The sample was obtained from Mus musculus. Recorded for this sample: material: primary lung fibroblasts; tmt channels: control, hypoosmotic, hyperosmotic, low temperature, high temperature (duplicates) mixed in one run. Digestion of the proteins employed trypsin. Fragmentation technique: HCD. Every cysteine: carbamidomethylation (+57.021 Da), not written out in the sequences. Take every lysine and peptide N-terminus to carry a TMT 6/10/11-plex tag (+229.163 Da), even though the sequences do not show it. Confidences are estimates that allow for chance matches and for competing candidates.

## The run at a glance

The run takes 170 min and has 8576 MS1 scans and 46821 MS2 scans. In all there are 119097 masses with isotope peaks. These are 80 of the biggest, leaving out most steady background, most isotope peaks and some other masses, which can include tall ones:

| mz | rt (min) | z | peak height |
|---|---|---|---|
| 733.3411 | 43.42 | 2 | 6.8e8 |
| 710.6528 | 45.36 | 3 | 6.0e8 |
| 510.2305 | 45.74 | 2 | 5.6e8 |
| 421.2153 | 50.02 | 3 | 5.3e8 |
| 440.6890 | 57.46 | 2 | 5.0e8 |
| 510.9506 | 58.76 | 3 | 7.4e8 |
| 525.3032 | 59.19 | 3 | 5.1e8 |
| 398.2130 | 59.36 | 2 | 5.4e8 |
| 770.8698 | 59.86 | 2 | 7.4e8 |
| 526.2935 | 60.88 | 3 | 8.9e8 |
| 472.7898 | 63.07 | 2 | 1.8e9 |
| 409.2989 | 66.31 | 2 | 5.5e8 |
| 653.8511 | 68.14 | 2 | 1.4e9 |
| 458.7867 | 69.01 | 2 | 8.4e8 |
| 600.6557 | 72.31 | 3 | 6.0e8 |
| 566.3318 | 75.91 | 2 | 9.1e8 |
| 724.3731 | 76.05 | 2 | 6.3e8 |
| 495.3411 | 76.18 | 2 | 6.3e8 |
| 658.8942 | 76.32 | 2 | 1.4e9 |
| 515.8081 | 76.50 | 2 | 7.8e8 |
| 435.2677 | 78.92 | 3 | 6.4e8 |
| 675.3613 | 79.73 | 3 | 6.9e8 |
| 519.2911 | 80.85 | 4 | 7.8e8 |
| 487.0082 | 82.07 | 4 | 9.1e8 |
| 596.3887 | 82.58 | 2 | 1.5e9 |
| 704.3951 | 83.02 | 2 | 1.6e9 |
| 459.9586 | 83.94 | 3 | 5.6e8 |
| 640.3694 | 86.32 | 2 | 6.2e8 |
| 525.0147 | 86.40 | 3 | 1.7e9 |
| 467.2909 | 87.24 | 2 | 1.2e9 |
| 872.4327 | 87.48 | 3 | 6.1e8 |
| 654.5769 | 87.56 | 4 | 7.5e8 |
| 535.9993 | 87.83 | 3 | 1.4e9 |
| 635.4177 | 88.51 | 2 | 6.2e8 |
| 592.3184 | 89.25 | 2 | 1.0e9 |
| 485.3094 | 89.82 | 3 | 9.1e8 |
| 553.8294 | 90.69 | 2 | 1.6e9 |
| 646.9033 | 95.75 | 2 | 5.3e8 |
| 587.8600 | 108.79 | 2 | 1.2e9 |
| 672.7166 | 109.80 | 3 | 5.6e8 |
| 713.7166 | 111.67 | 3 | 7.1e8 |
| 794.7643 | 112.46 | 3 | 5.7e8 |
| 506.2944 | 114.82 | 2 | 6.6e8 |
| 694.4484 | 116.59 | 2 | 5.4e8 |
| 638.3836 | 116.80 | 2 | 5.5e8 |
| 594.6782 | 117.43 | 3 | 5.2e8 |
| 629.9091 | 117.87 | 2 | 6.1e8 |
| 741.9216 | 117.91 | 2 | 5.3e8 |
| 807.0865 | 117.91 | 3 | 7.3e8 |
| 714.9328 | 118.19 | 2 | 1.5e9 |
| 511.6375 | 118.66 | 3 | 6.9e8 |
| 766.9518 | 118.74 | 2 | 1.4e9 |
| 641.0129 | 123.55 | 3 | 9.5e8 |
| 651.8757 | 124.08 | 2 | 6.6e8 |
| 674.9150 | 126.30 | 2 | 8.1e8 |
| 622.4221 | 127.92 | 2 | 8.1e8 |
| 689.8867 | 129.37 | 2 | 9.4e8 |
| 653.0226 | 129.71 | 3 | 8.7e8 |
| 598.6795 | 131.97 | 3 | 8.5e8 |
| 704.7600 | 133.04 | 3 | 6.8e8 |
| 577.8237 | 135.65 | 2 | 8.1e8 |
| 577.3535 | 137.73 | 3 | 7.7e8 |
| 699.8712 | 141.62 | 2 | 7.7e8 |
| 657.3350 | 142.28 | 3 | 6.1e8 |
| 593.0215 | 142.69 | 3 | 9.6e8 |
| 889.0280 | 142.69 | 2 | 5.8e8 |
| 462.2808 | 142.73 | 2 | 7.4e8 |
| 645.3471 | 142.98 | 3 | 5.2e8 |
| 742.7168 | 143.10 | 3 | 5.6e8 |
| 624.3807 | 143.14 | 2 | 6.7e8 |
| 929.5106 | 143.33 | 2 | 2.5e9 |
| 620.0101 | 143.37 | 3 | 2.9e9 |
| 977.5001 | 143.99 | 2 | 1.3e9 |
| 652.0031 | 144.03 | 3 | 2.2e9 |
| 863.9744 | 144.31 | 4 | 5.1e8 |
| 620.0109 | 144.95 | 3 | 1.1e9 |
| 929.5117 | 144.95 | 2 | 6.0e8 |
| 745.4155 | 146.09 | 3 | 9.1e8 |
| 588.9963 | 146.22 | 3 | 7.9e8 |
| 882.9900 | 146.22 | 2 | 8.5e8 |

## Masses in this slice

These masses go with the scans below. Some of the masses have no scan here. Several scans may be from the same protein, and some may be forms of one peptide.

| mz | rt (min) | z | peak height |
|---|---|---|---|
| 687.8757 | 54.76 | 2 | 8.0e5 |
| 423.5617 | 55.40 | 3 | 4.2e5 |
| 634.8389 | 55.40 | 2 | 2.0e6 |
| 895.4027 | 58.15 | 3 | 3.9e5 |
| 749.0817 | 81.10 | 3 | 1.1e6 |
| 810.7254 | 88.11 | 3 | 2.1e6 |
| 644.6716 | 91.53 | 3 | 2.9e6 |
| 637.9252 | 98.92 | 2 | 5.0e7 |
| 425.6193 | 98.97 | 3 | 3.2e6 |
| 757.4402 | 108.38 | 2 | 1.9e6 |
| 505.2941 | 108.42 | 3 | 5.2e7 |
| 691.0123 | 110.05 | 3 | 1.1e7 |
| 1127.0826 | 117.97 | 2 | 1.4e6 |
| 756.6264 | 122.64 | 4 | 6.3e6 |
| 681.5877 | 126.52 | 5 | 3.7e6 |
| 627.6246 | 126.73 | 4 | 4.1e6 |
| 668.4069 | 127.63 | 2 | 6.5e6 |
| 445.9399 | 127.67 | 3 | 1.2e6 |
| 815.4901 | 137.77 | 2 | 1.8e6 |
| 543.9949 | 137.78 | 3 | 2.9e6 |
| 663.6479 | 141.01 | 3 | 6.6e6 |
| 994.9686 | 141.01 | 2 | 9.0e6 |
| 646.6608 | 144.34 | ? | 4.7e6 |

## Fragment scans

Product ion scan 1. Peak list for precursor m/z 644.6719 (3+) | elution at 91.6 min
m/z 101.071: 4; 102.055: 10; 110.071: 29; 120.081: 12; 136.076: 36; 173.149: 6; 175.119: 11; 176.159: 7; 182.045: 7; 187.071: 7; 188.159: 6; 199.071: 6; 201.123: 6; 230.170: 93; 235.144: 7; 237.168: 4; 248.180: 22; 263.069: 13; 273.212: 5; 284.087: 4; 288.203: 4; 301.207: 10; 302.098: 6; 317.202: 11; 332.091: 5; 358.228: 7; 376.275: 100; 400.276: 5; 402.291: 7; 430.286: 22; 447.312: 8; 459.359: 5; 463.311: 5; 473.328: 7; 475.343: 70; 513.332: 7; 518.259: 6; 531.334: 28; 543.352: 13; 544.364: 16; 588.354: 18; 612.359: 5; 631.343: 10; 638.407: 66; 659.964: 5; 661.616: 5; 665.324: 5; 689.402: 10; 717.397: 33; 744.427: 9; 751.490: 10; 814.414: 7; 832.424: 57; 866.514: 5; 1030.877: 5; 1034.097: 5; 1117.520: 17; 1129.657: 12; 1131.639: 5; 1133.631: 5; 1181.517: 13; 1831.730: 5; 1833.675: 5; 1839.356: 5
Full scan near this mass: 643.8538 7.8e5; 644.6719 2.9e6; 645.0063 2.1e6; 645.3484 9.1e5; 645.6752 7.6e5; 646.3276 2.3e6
Fragment assignments: y1 +K (376.275), y2 +V (475.343), y3 +Y (638.407), y4 +I (751.490), y5 +D (866.514), b1 +S (317.202), b2 +I (430.286), b3 +T (531.334), b4 +G (588.354), b5 +E (717.397), b6 +D (832.424), b9 +M(+15.99)SD (1181.517), b6-H2O (814.414), b9-CH4SO (1117.520), a2 (402.291), a5 (689.402), internal GE (187.071), internal DM(+15.99) (263.069), internal GED-H2O (284.087), internal GED (302.098), E immonium (102.055), Y immonium (136.076), intact tag (230.170)
Suggested sequence: SITGEDM(+15.99)SDIYVK - 0.99
Protein: Myoferlin (Myof, Q69ZN7)

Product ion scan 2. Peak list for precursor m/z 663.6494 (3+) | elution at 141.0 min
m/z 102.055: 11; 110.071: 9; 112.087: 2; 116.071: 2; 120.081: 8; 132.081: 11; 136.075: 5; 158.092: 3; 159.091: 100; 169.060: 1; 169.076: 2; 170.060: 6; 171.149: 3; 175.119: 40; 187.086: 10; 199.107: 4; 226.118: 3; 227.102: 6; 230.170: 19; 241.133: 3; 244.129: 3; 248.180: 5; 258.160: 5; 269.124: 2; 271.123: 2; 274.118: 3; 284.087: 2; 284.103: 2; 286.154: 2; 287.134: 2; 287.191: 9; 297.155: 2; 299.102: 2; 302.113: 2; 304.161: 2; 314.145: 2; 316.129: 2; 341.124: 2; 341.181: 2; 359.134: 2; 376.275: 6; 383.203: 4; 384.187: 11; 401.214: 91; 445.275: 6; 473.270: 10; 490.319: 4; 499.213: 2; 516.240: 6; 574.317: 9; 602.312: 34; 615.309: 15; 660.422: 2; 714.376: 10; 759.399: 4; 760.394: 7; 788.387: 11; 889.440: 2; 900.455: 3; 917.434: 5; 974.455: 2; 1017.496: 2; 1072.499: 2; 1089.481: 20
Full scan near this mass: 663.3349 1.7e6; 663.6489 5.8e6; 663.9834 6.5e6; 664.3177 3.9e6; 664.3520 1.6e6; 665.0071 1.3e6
Fragment assignments: y1 +R (175.119), y2 +E (304.161), y3 +P (401.214), y4 +D (516.240), y5 +V (615.309), y6 +V (714.376), y7 +W (900.455), y9 +GD (1072.499), b1 +G (287.191), b2 +W (473.270), b3 +E (602.312), b4 +W (788.387), b5 +E (917.434), b6 +G (974.455), b7 +D (1089.481), y1-NH3 (158.092), y2-H2O (286.154), y2-NH3 (287.134), y3-H2O (383.203), y3-NH3 (384.187), y4-NH3 (499.213), a2 (445.275), a3 (574.317), a4 (760.394), a5 (889.440), internal PE-CO (199.107), internal PE (227.102), internal DW-CO (274.118), internal DW (302.113), internal WE (316.129), internal GDW (359.134), E immonium (102.055), R-NH3 immonium (112.087), W immonium (159.091), intact tag (230.170)
Suggested sequence: GWEWEGDWVVDPER - 0.99
Protein: Myoferlin (Myof, Q69ZN7)

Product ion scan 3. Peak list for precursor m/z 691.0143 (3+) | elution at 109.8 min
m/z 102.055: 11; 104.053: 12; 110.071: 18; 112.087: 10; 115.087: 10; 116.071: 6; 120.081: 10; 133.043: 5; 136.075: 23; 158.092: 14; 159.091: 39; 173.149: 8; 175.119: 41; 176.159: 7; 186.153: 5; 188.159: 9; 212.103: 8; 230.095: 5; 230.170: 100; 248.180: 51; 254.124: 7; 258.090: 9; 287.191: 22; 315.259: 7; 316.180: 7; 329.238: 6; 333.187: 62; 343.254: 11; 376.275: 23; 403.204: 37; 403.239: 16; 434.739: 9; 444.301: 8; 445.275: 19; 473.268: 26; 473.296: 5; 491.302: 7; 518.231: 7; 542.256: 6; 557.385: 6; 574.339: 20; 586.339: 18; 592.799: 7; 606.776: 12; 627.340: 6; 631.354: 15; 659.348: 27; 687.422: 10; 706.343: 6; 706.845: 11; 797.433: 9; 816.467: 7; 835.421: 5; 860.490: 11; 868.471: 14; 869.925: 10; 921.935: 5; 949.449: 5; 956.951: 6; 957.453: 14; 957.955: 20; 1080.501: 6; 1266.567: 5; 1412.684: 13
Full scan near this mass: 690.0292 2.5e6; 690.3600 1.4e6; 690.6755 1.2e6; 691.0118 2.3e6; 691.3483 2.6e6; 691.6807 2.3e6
Fragment assignments: y1 +R (175.119), y3 +GT (333.187), y5^2+ +KD (403.239), y10^2+ (706.343), b1 +G (287.191), b2 +W (473.268), b3 +W (659.348), y1-NH3 (158.092), a2 (445.275), a3 (631.354), R-NH3 immonium (112.087), C(cam) immonium (133.043), Y immonium (136.075), W immonium (159.091), intact tag (230.170), y10^2+ 13C (706.845)
Suggested sequence: GWWPCYADKDGTR as its M+1 isotope - 0.99
Protein: Myoferlin (Myof, Q69ZN7)

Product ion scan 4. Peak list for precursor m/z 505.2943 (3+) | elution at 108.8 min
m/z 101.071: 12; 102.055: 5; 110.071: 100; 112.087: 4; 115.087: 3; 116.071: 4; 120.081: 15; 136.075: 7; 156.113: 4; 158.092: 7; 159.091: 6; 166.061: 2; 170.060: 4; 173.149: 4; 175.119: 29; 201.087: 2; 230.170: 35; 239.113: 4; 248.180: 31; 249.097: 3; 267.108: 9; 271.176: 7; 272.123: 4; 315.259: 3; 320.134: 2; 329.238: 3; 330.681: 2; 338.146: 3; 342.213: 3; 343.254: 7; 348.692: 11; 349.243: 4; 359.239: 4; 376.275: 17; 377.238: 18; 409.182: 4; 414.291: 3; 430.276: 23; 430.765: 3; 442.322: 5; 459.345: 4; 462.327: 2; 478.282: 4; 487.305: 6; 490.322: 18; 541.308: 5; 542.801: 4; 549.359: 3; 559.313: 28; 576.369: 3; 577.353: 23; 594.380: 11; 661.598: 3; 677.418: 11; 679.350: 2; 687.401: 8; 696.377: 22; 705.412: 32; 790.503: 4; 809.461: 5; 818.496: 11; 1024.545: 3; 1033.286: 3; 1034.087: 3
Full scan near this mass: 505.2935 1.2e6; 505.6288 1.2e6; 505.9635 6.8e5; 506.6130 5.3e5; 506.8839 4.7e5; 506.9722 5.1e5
Fragment assignments: y1 +R (175.119), y3 +AL (359.239), y4 +A (430.276), y5 +E (559.313), y6 +H (696.377), y6^2+ (348.692), y7 +I (809.461), y9 +SQ (1024.545), b1 +F (377.238), b2 +L (490.322), b3 +S (577.353), b4 +Q (705.412), b5 +I (818.496), b6^2+ +H (478.282), b7^2+ +E (542.801), y1-NH3 (158.092), y2-NH3 (271.176), y3-NH3 (342.213), y5-H2O (541.308), y6-NH3 (679.350), b4-H2O (687.401), a1 (349.243), a2 (462.327), a3 (549.359), a4 (677.418), a5 (790.503), internal EA (201.087), internal HE-CO (239.113), internal HE-H2O (249.097), internal HE (267.108), internal EAA (272.123), internal HEA-H2O (320.134), internal HEA (338.146), internal HEAA (409.182), Q immonium (101.071), E immonium (102.055), H immonium (110.071), R-NH3 immonium (112.087), F immonium (120.081), intact tag (230.170)
Suggested sequence: FLSQIHEAALR - 0.99
Protein: Myoferlin (Myof, Q69ZN7)

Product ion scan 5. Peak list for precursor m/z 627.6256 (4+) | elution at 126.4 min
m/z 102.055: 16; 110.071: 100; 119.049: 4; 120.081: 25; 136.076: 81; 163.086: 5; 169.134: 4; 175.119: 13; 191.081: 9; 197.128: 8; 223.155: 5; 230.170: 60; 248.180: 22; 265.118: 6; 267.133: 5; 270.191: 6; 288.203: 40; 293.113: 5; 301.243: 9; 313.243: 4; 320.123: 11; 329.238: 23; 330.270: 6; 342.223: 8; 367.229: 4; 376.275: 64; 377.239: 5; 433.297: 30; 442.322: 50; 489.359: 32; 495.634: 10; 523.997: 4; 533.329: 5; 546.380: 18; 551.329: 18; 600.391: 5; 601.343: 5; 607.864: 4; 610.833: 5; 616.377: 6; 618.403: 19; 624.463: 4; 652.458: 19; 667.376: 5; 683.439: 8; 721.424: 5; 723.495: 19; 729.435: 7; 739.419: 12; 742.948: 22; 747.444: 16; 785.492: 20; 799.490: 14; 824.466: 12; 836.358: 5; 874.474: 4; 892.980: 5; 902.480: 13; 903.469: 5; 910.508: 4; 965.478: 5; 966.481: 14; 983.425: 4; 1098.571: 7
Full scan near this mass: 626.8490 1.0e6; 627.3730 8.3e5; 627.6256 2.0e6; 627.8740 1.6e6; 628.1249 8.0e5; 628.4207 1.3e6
Fragment assignments: y1 +K (376.275), y2 +L (489.359), y3 +E (618.403), y4 +E (747.444), y5 +Y (910.508), y12^2+ (824.466), b1 +V (329.238), b2 +L (442.322), b4 +PL (652.458), b5 +A (723.495), b9^2+ (616.377), b12^2+ +PVG (742.948), b12^3+ (495.634), b13^2+ +L (799.490), b13^3+ (533.329), y3-H2O (600.391), y4-H2O (729.435), b9-NH3^2+ (607.864), a1 (301.243), a4 (624.463), internal PV-CO (169.134), internal PV (197.128), internal YE-CO (265.118), internal YE (293.113), E immonium (102.055), H immonium (110.071), Y immonium (136.076), intact tag (230.170)
Suggested sequence: VLPLAHSQRPVGLYEELK - 0.99
Protein: Multiple inositol polyphosphate phosphatase 1 (Minpp1, Q9Z2L6)

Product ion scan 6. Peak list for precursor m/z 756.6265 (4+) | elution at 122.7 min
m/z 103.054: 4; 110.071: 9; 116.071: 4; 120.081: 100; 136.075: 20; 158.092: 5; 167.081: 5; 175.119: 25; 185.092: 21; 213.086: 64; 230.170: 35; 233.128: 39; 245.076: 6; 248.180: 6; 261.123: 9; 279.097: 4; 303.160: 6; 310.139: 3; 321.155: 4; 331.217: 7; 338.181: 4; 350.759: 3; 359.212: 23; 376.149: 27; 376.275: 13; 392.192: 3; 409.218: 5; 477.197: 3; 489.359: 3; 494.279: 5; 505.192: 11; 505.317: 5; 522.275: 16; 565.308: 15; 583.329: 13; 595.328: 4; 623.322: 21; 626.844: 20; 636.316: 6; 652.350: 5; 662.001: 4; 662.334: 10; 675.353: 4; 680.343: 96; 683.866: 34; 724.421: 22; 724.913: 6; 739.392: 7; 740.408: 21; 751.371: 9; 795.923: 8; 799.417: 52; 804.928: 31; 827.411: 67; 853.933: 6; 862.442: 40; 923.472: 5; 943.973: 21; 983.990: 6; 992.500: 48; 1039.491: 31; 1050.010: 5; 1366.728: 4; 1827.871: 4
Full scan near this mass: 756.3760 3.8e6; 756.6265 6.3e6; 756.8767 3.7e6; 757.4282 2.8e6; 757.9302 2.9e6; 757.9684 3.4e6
Fragment assignments: y1 +R (175.119), y2 +Y (338.181), y3 +A (409.218), y5 +GV (565.308), y7 +GE (751.371), y9^2+ +GK (583.329), y10^2+ +S (626.844), y11 +N (1366.728), y11^2+ (683.866), y12^2+ +L (740.408), y13^2+ +E (804.928), y14^2+ +D (862.442), y15^2+ +Y (943.973), y16^2+ +P (992.500), y16^3+ (662.001), y17^2+ +D (1050.010), b1 +E (359.212), b2 +Y (522.275), b3 +T (623.322), b4 +G (680.343), b5 +F (827.411), b7 +PD (1039.491), y1-NH3 (158.092), y2-NH3 (321.155), y3-NH3 (392.192), y11-NH3^2+ (675.353), y13-H2O^2+ (795.923), y14-NH3^2+ (853.933), y16-NH3^2+ (983.990), b4-H2O (662.334), a1 (331.217), a2 (494.279), a3 (595.328), a4 (652.350), a5 (799.417), internal PD-CO (185.092), internal PD (213.086), internal PY-CO (233.128), internal DE (245.076), internal PY (261.123), internal YD (279.097), internal PDP (310.139), internal DPY (376.149), internal PYDE (505.192), F immonium (120.081), Y immonium (136.075), intact tag (230.170)
Suggested sequence: EYTGFPDPYDELNSGKGEGVAYR as its M+1 isotope - 0.99
Protein: Myoferlin (Myof, Q69ZN7)

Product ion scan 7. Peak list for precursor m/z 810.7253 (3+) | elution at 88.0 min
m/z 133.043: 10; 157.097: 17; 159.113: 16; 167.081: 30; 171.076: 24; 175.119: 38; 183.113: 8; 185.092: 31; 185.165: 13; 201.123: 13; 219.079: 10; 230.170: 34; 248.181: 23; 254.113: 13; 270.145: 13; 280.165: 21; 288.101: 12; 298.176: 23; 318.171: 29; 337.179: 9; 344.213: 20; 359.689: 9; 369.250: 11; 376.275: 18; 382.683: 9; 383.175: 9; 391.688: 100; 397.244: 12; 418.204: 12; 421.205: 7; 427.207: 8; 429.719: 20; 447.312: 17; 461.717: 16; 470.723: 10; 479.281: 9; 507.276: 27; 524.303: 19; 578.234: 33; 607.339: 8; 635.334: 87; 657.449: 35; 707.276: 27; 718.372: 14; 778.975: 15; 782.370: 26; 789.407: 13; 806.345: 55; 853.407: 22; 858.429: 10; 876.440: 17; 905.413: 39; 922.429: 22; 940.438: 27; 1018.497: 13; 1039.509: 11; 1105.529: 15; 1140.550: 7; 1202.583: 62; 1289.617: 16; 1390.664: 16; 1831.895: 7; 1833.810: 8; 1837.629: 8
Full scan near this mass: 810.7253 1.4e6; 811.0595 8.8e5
Fragment assignments: y1 +R (175.119), y4 +GGE (418.204), y5 +C (578.234), y6 +E (707.276), y7 +V (806.345), y8 +V (905.413), y9 +L (1018.497), y10 +S (1105.529), y11 +P (1202.583), y12 +S (1289.617), y13 +T (1390.664), b1 +N (344.213), b2 +Y (507.276), b3 +Q (635.334), b4 +M(+15.99) (782.370), b5 +A (853.407), b6 +S (940.438), b7 +V (1039.509), b8 +T (1140.550), b4-CH4SO (718.372), b5-CH4SO (789.407), b6-CH4SO (876.440), b6-H2O (922.429), a2 (479.281), a3 (607.339), internal SP-CO (157.097), internal SP-H2O (167.081), internal VT-H2O (183.113), internal SP (185.092), internal VT (201.123), internal M(+15.99)A (219.079), internal PSL-H2O (280.165), internal PSL (298.176), internal PSLV (397.244), C(cam) immonium (133.043), intact tag (230.170)
Suggested sequence: NYQM(+15.99)ASVTSPSLVVECGGER as its M+1 isotope - 0.99
Protein: Myoferlin (Myof, Q69ZN7)

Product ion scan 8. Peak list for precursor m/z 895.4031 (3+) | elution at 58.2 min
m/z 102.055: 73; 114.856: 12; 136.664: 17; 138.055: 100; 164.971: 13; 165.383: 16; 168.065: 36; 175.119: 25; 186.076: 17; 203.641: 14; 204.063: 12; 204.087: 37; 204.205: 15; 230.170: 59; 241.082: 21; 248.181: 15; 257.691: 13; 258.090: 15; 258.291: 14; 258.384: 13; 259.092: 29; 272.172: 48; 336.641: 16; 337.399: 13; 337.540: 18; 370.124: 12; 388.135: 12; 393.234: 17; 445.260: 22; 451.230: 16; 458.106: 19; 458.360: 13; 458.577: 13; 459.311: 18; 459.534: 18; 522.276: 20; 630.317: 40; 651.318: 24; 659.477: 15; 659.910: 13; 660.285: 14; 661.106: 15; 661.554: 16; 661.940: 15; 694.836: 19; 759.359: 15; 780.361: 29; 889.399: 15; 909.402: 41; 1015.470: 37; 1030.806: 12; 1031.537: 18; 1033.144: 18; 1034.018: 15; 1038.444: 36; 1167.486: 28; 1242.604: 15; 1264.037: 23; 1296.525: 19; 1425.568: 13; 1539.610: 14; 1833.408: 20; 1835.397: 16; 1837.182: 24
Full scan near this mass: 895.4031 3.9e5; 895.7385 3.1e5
Fragment assignments: y1 +R (175.119), y2 +P (272.172), y11^2+ (630.317), y12^2+ +E (694.836), y13^2+ +E (759.359), b1 +Y (393.234), b2 +E (522.276), b3 +E (651.318), b4 +E (780.361), b5 +E (909.402), b6 +E (1038.444), b7 +E (1167.486), b8 +E (1296.525), b9 +E (1425.568), b11 +GG (1539.610), y8-NH3 (1015.470), y11-NH3 (1242.604), prec-H2O^3+ (889.399), internal EEE-H2O (370.124), internal EEE (388.135), E immonium (102.055), intact tag (230.170)
Suggested sequence: YEEEEEEEEGGISTQQCRPR - 0.99
Protein: Prickle-like protein 2 (Prickle2, Q80Y24)

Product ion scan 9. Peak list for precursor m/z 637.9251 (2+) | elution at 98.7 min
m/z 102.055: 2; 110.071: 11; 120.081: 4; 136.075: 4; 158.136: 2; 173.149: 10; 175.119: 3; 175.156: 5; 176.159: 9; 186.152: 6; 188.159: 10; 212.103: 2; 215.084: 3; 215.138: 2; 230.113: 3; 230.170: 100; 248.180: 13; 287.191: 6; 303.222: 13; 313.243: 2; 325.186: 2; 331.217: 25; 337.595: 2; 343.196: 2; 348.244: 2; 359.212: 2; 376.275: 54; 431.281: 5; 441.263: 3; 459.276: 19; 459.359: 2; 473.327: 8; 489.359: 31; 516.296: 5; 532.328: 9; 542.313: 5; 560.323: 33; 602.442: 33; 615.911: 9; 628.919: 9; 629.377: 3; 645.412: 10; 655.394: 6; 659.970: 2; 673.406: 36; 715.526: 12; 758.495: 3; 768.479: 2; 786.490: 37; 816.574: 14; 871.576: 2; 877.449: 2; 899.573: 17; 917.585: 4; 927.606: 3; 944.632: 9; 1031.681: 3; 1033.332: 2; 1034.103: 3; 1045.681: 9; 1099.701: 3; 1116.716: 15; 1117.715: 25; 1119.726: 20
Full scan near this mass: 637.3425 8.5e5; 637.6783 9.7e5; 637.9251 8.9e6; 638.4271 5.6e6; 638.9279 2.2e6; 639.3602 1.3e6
Fragment assignments: y1 +K (376.275), y2 +L (489.359), y3 +L (602.442), y4 +I (715.526), y5 +T (816.574), y6 +Q (944.632), b1 +T (331.217), b2 +Q (459.276), b3 +T (560.323), b4 +I (673.406), b5 +L (786.490), b6 +L (899.573), y6-NH3 (927.606), b2-H2O (441.263), b3-H2O (542.313), b4-H2O (655.394), b5-H2O (768.479), a1 (303.222), a2 (431.281), a3 (532.328), a4 (645.412), a5 (758.495), a6 (871.576), prec-H2O^2+ (628.919), internal QT-H2O (212.103), internal TI (215.138), internal QT (230.113), internal QTI-H2O (325.186), internal QTI (343.196), intact tag (230.170)
Suggested sequence: TQTILLK - 0.95
Protein: Myoferlin (Myof, Q69ZN7) (or a close relative)

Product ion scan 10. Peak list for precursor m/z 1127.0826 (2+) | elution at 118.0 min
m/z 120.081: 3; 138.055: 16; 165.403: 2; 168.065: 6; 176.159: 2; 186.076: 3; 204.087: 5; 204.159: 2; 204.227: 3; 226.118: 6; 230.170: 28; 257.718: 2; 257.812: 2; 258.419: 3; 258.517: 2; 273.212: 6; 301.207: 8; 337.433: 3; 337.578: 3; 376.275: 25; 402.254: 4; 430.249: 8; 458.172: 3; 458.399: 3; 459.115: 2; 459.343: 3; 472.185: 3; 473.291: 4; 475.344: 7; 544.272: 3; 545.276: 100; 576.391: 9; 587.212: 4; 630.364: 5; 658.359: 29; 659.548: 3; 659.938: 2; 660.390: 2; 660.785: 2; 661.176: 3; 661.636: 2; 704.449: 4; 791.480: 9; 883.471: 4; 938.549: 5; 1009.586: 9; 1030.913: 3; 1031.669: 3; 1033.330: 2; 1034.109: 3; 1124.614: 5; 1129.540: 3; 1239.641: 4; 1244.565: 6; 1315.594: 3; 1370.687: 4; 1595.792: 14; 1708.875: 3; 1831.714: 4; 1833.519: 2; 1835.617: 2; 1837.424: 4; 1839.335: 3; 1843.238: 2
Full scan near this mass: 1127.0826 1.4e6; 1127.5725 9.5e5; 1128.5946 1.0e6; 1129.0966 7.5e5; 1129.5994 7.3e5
Fragment assignments: y1 +K (376.275), y2 +V (475.344), y3 +T (576.391), y4 +Q (704.449), y5 +S (791.480), y6 +F (938.549), y7 +A (1009.586), y8 +D (1124.614), y9 +D (1239.641), y10 +M (1370.687), y12 +PQ (1595.792), y13 +I (1708.875), b1 +A (301.207), b2 +E (430.249), b3 +D (545.276), b4 +I (658.359), b6 +PQ (883.471), b8 +MD (1129.540), b9 +D (1244.565), b10 +A (1315.594), a1 (273.212), a2 (402.254), a4 (630.364), internal PQ (226.118), internal PQMD (472.185), internal PQMDD (587.212), F immonium (120.081), intact tag (230.170)
Suggested sequence: AEDIPQMDDAFSQTVK - 0.90
Protein: Myoferlin (Myof, Q69ZN7)

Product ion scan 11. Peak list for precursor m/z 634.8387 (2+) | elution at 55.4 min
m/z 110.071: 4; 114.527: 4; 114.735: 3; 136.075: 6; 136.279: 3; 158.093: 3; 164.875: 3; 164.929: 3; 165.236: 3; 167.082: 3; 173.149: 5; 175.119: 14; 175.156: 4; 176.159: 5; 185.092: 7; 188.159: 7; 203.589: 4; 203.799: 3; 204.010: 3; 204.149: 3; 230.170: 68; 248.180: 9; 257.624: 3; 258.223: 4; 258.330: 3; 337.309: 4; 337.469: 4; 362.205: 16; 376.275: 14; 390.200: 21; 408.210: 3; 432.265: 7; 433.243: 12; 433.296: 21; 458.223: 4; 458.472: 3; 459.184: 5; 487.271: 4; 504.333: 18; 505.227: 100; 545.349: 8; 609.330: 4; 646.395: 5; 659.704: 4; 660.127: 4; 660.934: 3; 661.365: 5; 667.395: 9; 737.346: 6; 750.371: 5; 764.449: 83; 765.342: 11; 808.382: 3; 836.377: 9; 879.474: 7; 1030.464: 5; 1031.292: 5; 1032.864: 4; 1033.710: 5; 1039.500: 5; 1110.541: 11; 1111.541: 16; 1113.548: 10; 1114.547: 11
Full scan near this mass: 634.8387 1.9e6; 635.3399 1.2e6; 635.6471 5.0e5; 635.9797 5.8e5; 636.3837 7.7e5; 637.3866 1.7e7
Fragment assignments: y1 +K (376.275), y2 +G (433.296), y3 +A (504.333), y4 +Y (667.395), y5 +P (764.449), y6 +D (879.474), b1 +C (390.200), b2 +D (505.227), b4 +PY (765.342), b5 +A (836.377), a1 (362.205), a4 (737.346), a5 (808.382), Y immonium (136.075), intact tag (230.170)
Suggested sequence: CDPYAGK - 0.99
Protein: Myoferlin (Myof, Q69ZN7)

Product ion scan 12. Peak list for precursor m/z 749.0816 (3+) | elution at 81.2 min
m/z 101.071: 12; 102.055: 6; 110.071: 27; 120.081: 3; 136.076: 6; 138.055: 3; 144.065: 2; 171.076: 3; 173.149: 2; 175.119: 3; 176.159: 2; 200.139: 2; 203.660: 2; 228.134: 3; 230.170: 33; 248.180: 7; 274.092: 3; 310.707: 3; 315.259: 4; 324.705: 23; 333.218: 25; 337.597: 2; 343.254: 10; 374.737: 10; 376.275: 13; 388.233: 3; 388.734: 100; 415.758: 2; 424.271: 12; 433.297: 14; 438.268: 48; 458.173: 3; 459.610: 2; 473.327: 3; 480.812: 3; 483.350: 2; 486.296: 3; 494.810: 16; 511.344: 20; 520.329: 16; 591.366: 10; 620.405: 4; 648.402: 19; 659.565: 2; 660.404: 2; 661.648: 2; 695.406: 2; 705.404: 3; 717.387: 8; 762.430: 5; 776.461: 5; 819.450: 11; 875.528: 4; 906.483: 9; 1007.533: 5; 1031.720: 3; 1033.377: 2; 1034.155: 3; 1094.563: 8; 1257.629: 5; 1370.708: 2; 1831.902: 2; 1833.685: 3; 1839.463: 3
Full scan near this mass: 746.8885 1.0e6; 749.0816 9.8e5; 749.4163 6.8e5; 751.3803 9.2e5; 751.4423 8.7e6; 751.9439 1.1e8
Fragment assignments: y1 +K (376.275), y2 +G (433.297), y3 +S (520.329), y4 +A (591.366), y5 +N (705.404), y6 +G (762.430), y7 +G (819.450), y8 +S (906.483), y9 +T (1007.533), y10 +S (1094.563), y11 +Y (1257.629), y12 +L (1370.708), b1 +I (343.254), b3 +PA (511.344), b4 +H (648.402), b4^2+ (324.705), b5 +Q (776.461), b5^2+ (388.734), b6 +V (875.528), b6^2+ (438.268), b7^2+ +L (494.810), b7-NH3^2+ (486.296), a1 (315.259), a3 (483.350), a4 (620.405), internal QV-CO (200.139), internal QV (228.134), Q immonium (101.071), H immonium (110.071), Y immonium (136.076), intact tag (230.170)
Suggested sequence: IPAHQVLYSTSGGNASGK - 0.99
Protein: Myoferlin (Myof, Q69ZN7)

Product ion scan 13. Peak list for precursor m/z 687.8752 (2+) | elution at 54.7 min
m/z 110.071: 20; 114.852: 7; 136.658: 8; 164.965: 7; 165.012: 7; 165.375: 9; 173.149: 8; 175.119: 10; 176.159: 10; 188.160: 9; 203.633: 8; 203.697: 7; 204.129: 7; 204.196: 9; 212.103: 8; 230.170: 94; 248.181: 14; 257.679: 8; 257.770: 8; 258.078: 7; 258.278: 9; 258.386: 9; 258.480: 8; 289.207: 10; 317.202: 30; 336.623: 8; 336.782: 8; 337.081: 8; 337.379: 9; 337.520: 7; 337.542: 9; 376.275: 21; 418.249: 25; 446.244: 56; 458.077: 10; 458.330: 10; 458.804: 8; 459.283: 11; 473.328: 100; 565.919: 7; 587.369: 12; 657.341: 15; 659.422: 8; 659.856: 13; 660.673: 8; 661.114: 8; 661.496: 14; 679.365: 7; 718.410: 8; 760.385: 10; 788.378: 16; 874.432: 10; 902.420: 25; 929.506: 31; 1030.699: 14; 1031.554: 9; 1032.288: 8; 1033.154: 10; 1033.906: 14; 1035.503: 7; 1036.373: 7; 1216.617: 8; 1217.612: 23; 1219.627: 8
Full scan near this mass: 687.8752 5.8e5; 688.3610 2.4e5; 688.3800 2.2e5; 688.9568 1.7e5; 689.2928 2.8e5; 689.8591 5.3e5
Fragment assignments: y1 +K (376.275), y2 +P (473.328), y3 +N (587.369), y4 +M (718.410), y6 +PN (929.506), b1 +S (317.202), b2 +E (446.244), b4 +PN (657.341), b5 +M (788.378), b6 +N (902.420), a1 (289.207), a2 (418.249), a5 (760.385), a6 (874.432), prec-NH3^2+ (679.365), intact tag (230.170)
Suggested sequence: SEPNMNPK - 0.99
Protein: Myoferlin (Myof, Q69ZN7)

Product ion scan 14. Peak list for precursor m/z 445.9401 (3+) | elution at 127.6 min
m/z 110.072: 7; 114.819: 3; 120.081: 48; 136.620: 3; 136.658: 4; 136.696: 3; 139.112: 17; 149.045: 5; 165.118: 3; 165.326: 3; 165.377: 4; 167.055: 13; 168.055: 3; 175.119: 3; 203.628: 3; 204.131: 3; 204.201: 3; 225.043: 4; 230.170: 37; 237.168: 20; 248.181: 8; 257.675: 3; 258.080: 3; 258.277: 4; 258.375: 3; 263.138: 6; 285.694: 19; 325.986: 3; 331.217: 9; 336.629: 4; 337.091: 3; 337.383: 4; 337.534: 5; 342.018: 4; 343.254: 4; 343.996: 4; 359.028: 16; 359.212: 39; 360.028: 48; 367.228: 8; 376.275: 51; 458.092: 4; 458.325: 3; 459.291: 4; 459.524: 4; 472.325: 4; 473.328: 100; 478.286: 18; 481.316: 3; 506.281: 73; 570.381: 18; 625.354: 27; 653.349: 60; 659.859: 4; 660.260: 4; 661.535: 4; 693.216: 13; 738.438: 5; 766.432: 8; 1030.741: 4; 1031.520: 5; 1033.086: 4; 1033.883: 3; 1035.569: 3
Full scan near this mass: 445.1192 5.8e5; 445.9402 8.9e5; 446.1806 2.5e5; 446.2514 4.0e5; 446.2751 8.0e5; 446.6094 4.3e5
Fragment assignments: y1 +K (376.275), y2 +P (473.328), y2^2+ (237.168), y3 +P (570.381), y3^2+ (285.694), b1 +E (359.212), b2 +F (506.281), b3 +F (653.349), b4 +L (766.432), a1 (331.217), a2 (478.286), a3 (625.354), a4 (738.438), F immonium (120.081), intact tag (230.170)
Suggested sequence: EFFLPPK - 0.98
Protein: Myoferlin (Myof, Q69ZN7)

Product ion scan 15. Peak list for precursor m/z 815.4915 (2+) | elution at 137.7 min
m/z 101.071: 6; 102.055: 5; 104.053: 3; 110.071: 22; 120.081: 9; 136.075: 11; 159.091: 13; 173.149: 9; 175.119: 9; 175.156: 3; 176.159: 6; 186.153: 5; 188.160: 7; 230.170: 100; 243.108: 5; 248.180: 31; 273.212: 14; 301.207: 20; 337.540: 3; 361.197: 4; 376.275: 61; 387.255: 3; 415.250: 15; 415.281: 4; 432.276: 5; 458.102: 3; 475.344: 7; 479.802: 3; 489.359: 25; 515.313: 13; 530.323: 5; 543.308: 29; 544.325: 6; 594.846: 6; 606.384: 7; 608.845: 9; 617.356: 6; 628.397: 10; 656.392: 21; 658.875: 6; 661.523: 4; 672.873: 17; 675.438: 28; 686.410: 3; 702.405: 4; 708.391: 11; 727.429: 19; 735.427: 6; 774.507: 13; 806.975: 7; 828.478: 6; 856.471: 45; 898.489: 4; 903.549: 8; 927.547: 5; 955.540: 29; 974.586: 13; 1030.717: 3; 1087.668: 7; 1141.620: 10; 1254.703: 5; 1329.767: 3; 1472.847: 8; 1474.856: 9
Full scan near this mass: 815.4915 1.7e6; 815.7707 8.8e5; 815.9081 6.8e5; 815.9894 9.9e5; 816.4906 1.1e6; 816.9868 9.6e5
Fragment assignments: y1 +K (376.275), y2 +L (489.359), y3 +W (675.438), y4 +V (774.507), y5 +E (903.549), y6 +A (974.586), y7 +L (1087.668), y9 +NQ (1329.767), b1 +A (301.207), b2 +N (415.250), b3 +Q (543.308), b4 +L (656.392), b5 +A (727.429), b6 +E (856.471), b7 +V (955.540), b8 +W (1141.620), b9 +L (1254.703), a1 (273.212), a2 (387.255), a3 (515.313), a4 (628.397), a6 (828.478), a7 (927.547), prec-NH3^2+ (806.975), internal NQ (243.108), Q immonium (101.071), E immonium (102.055), W immonium (159.091), intact tag (230.170)
Suggested sequence: ANQLAEVWLK - 0.99
Protein: Myoferlin (Myof, Q69ZN7)

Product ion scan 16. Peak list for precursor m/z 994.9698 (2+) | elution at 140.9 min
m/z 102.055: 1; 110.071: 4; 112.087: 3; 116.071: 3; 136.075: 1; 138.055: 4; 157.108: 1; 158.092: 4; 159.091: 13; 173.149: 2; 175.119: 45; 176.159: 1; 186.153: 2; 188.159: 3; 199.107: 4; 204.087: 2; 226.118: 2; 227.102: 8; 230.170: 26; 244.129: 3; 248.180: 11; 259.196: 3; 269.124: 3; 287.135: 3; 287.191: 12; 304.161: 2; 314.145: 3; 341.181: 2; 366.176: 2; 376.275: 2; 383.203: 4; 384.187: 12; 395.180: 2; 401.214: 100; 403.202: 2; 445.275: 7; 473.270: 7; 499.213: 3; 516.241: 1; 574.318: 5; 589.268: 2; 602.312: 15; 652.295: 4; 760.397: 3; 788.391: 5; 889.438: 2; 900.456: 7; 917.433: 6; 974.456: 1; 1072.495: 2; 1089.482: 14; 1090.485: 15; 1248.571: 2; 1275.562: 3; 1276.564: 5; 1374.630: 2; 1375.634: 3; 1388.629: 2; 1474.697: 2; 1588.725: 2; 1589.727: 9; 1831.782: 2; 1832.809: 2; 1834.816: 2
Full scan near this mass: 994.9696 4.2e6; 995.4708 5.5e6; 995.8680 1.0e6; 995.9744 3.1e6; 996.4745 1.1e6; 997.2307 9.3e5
The same neutral mass as scan 2, at another charge and at about the same time. The peaks in common include scan 2's b6, b7, y1, y2, y3, y4, y7 and y9.
Fragment assignments: y1 +R (175.119), y2 +E (304.161), y3 +P (401.214), y4 +D (516.241), y7 +WVV (900.456), y9 +GD (1072.495), b1 +G (287.191), b2 +W (473.270), b3 +E (602.312), b4 +W (788.391), b5 +E (917.433), b6 +G (974.456), b7 +D (1089.482), b8 +W (1275.562), b9 +V (1374.630), b11 +VD (1588.725), y1-H2O (157.108), y1-NH3 (158.092), y2-NH3 (287.135), y3-H2O (383.203), y3-NH3 (384.187), y4-NH3 (499.213), a1 (259.196), a2 (445.275), a3 (574.318), a4 (760.397), a5 (889.438), internal PE-CO (199.107), internal PE (227.102), E immonium (102.055), R-NH3 immonium (112.087), W immonium (159.091), intact tag (230.170), b7 13C (1090.485)
Suggested sequence: GWEWEGDWVVDPER - 0.99
Protein: Myoferlin (Myof, Q69ZN7)

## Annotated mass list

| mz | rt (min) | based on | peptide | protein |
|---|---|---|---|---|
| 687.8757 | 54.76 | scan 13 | SEPNMNPK | Myof |
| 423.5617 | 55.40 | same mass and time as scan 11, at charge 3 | CDPYAGK | Myof |
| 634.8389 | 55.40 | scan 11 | CDPYAGK | Myof |
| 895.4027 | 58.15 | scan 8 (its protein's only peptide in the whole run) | YEEEEEEEEGGISTQQCRPR | Prickle2 (rests on one peptide) |
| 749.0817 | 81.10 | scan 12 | IPAHQVLYSTSGGNASGK | Myof |
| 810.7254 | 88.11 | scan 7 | NYQM(+15.99)ASVTSPSLVVECGGER as its M+1 isotope | Myof |
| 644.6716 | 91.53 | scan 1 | SITGEDM(+15.99)SDIYVK | Myof |
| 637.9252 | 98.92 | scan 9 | TQTILLK | Myof (or a close relative) |
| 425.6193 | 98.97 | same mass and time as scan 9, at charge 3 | TQTILLK | Myof (or a close relative) |
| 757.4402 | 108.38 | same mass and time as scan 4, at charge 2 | FLSQIHEAALR | Myof |
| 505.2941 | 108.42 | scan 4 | FLSQIHEAALR | Myof |
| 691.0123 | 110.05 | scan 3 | GWWPCYADKDGTR as its M+1 isotope | Myof |
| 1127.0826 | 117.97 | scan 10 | AEDIPQMDDAFSQTVK | Myof |
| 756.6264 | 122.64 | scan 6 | EYTGFPDPYDELNSGKGEGVAYR as its M+1 isotope | Myof |
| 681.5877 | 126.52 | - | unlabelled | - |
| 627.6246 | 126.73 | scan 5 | VLPLAHSQRPVGLYEELK | Minpp1 |
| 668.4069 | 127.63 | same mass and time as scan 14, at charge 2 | EFFLPPK | Myof |
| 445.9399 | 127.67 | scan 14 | EFFLPPK | Myof |
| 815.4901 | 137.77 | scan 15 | ANQLAEVWLK | Myof |
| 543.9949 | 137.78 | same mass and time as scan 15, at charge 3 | ANQLAEVWLK | Myof |
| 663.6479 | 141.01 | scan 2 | GWEWEGDWVVDPER | Myof |
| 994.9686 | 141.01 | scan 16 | GWEWEGDWVVDPER | Myof |
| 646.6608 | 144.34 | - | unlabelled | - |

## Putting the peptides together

- Scans 1, 2, 3, 4, 6, 7, 9, 10, 11, 12, 13, 14, 15 and 16: 13 peptides of Myoferlin (Myof, Q69ZN7). These scans cover residues 367-382, 499-521, 671-680, 716-726, 778-795, 800-806, 884-904, 1305-1324, 1389-1395, 1793-1805, 1935-1947 and 1975-1982 of its 2048 residues. 1 of the peptides could also come from a close relative.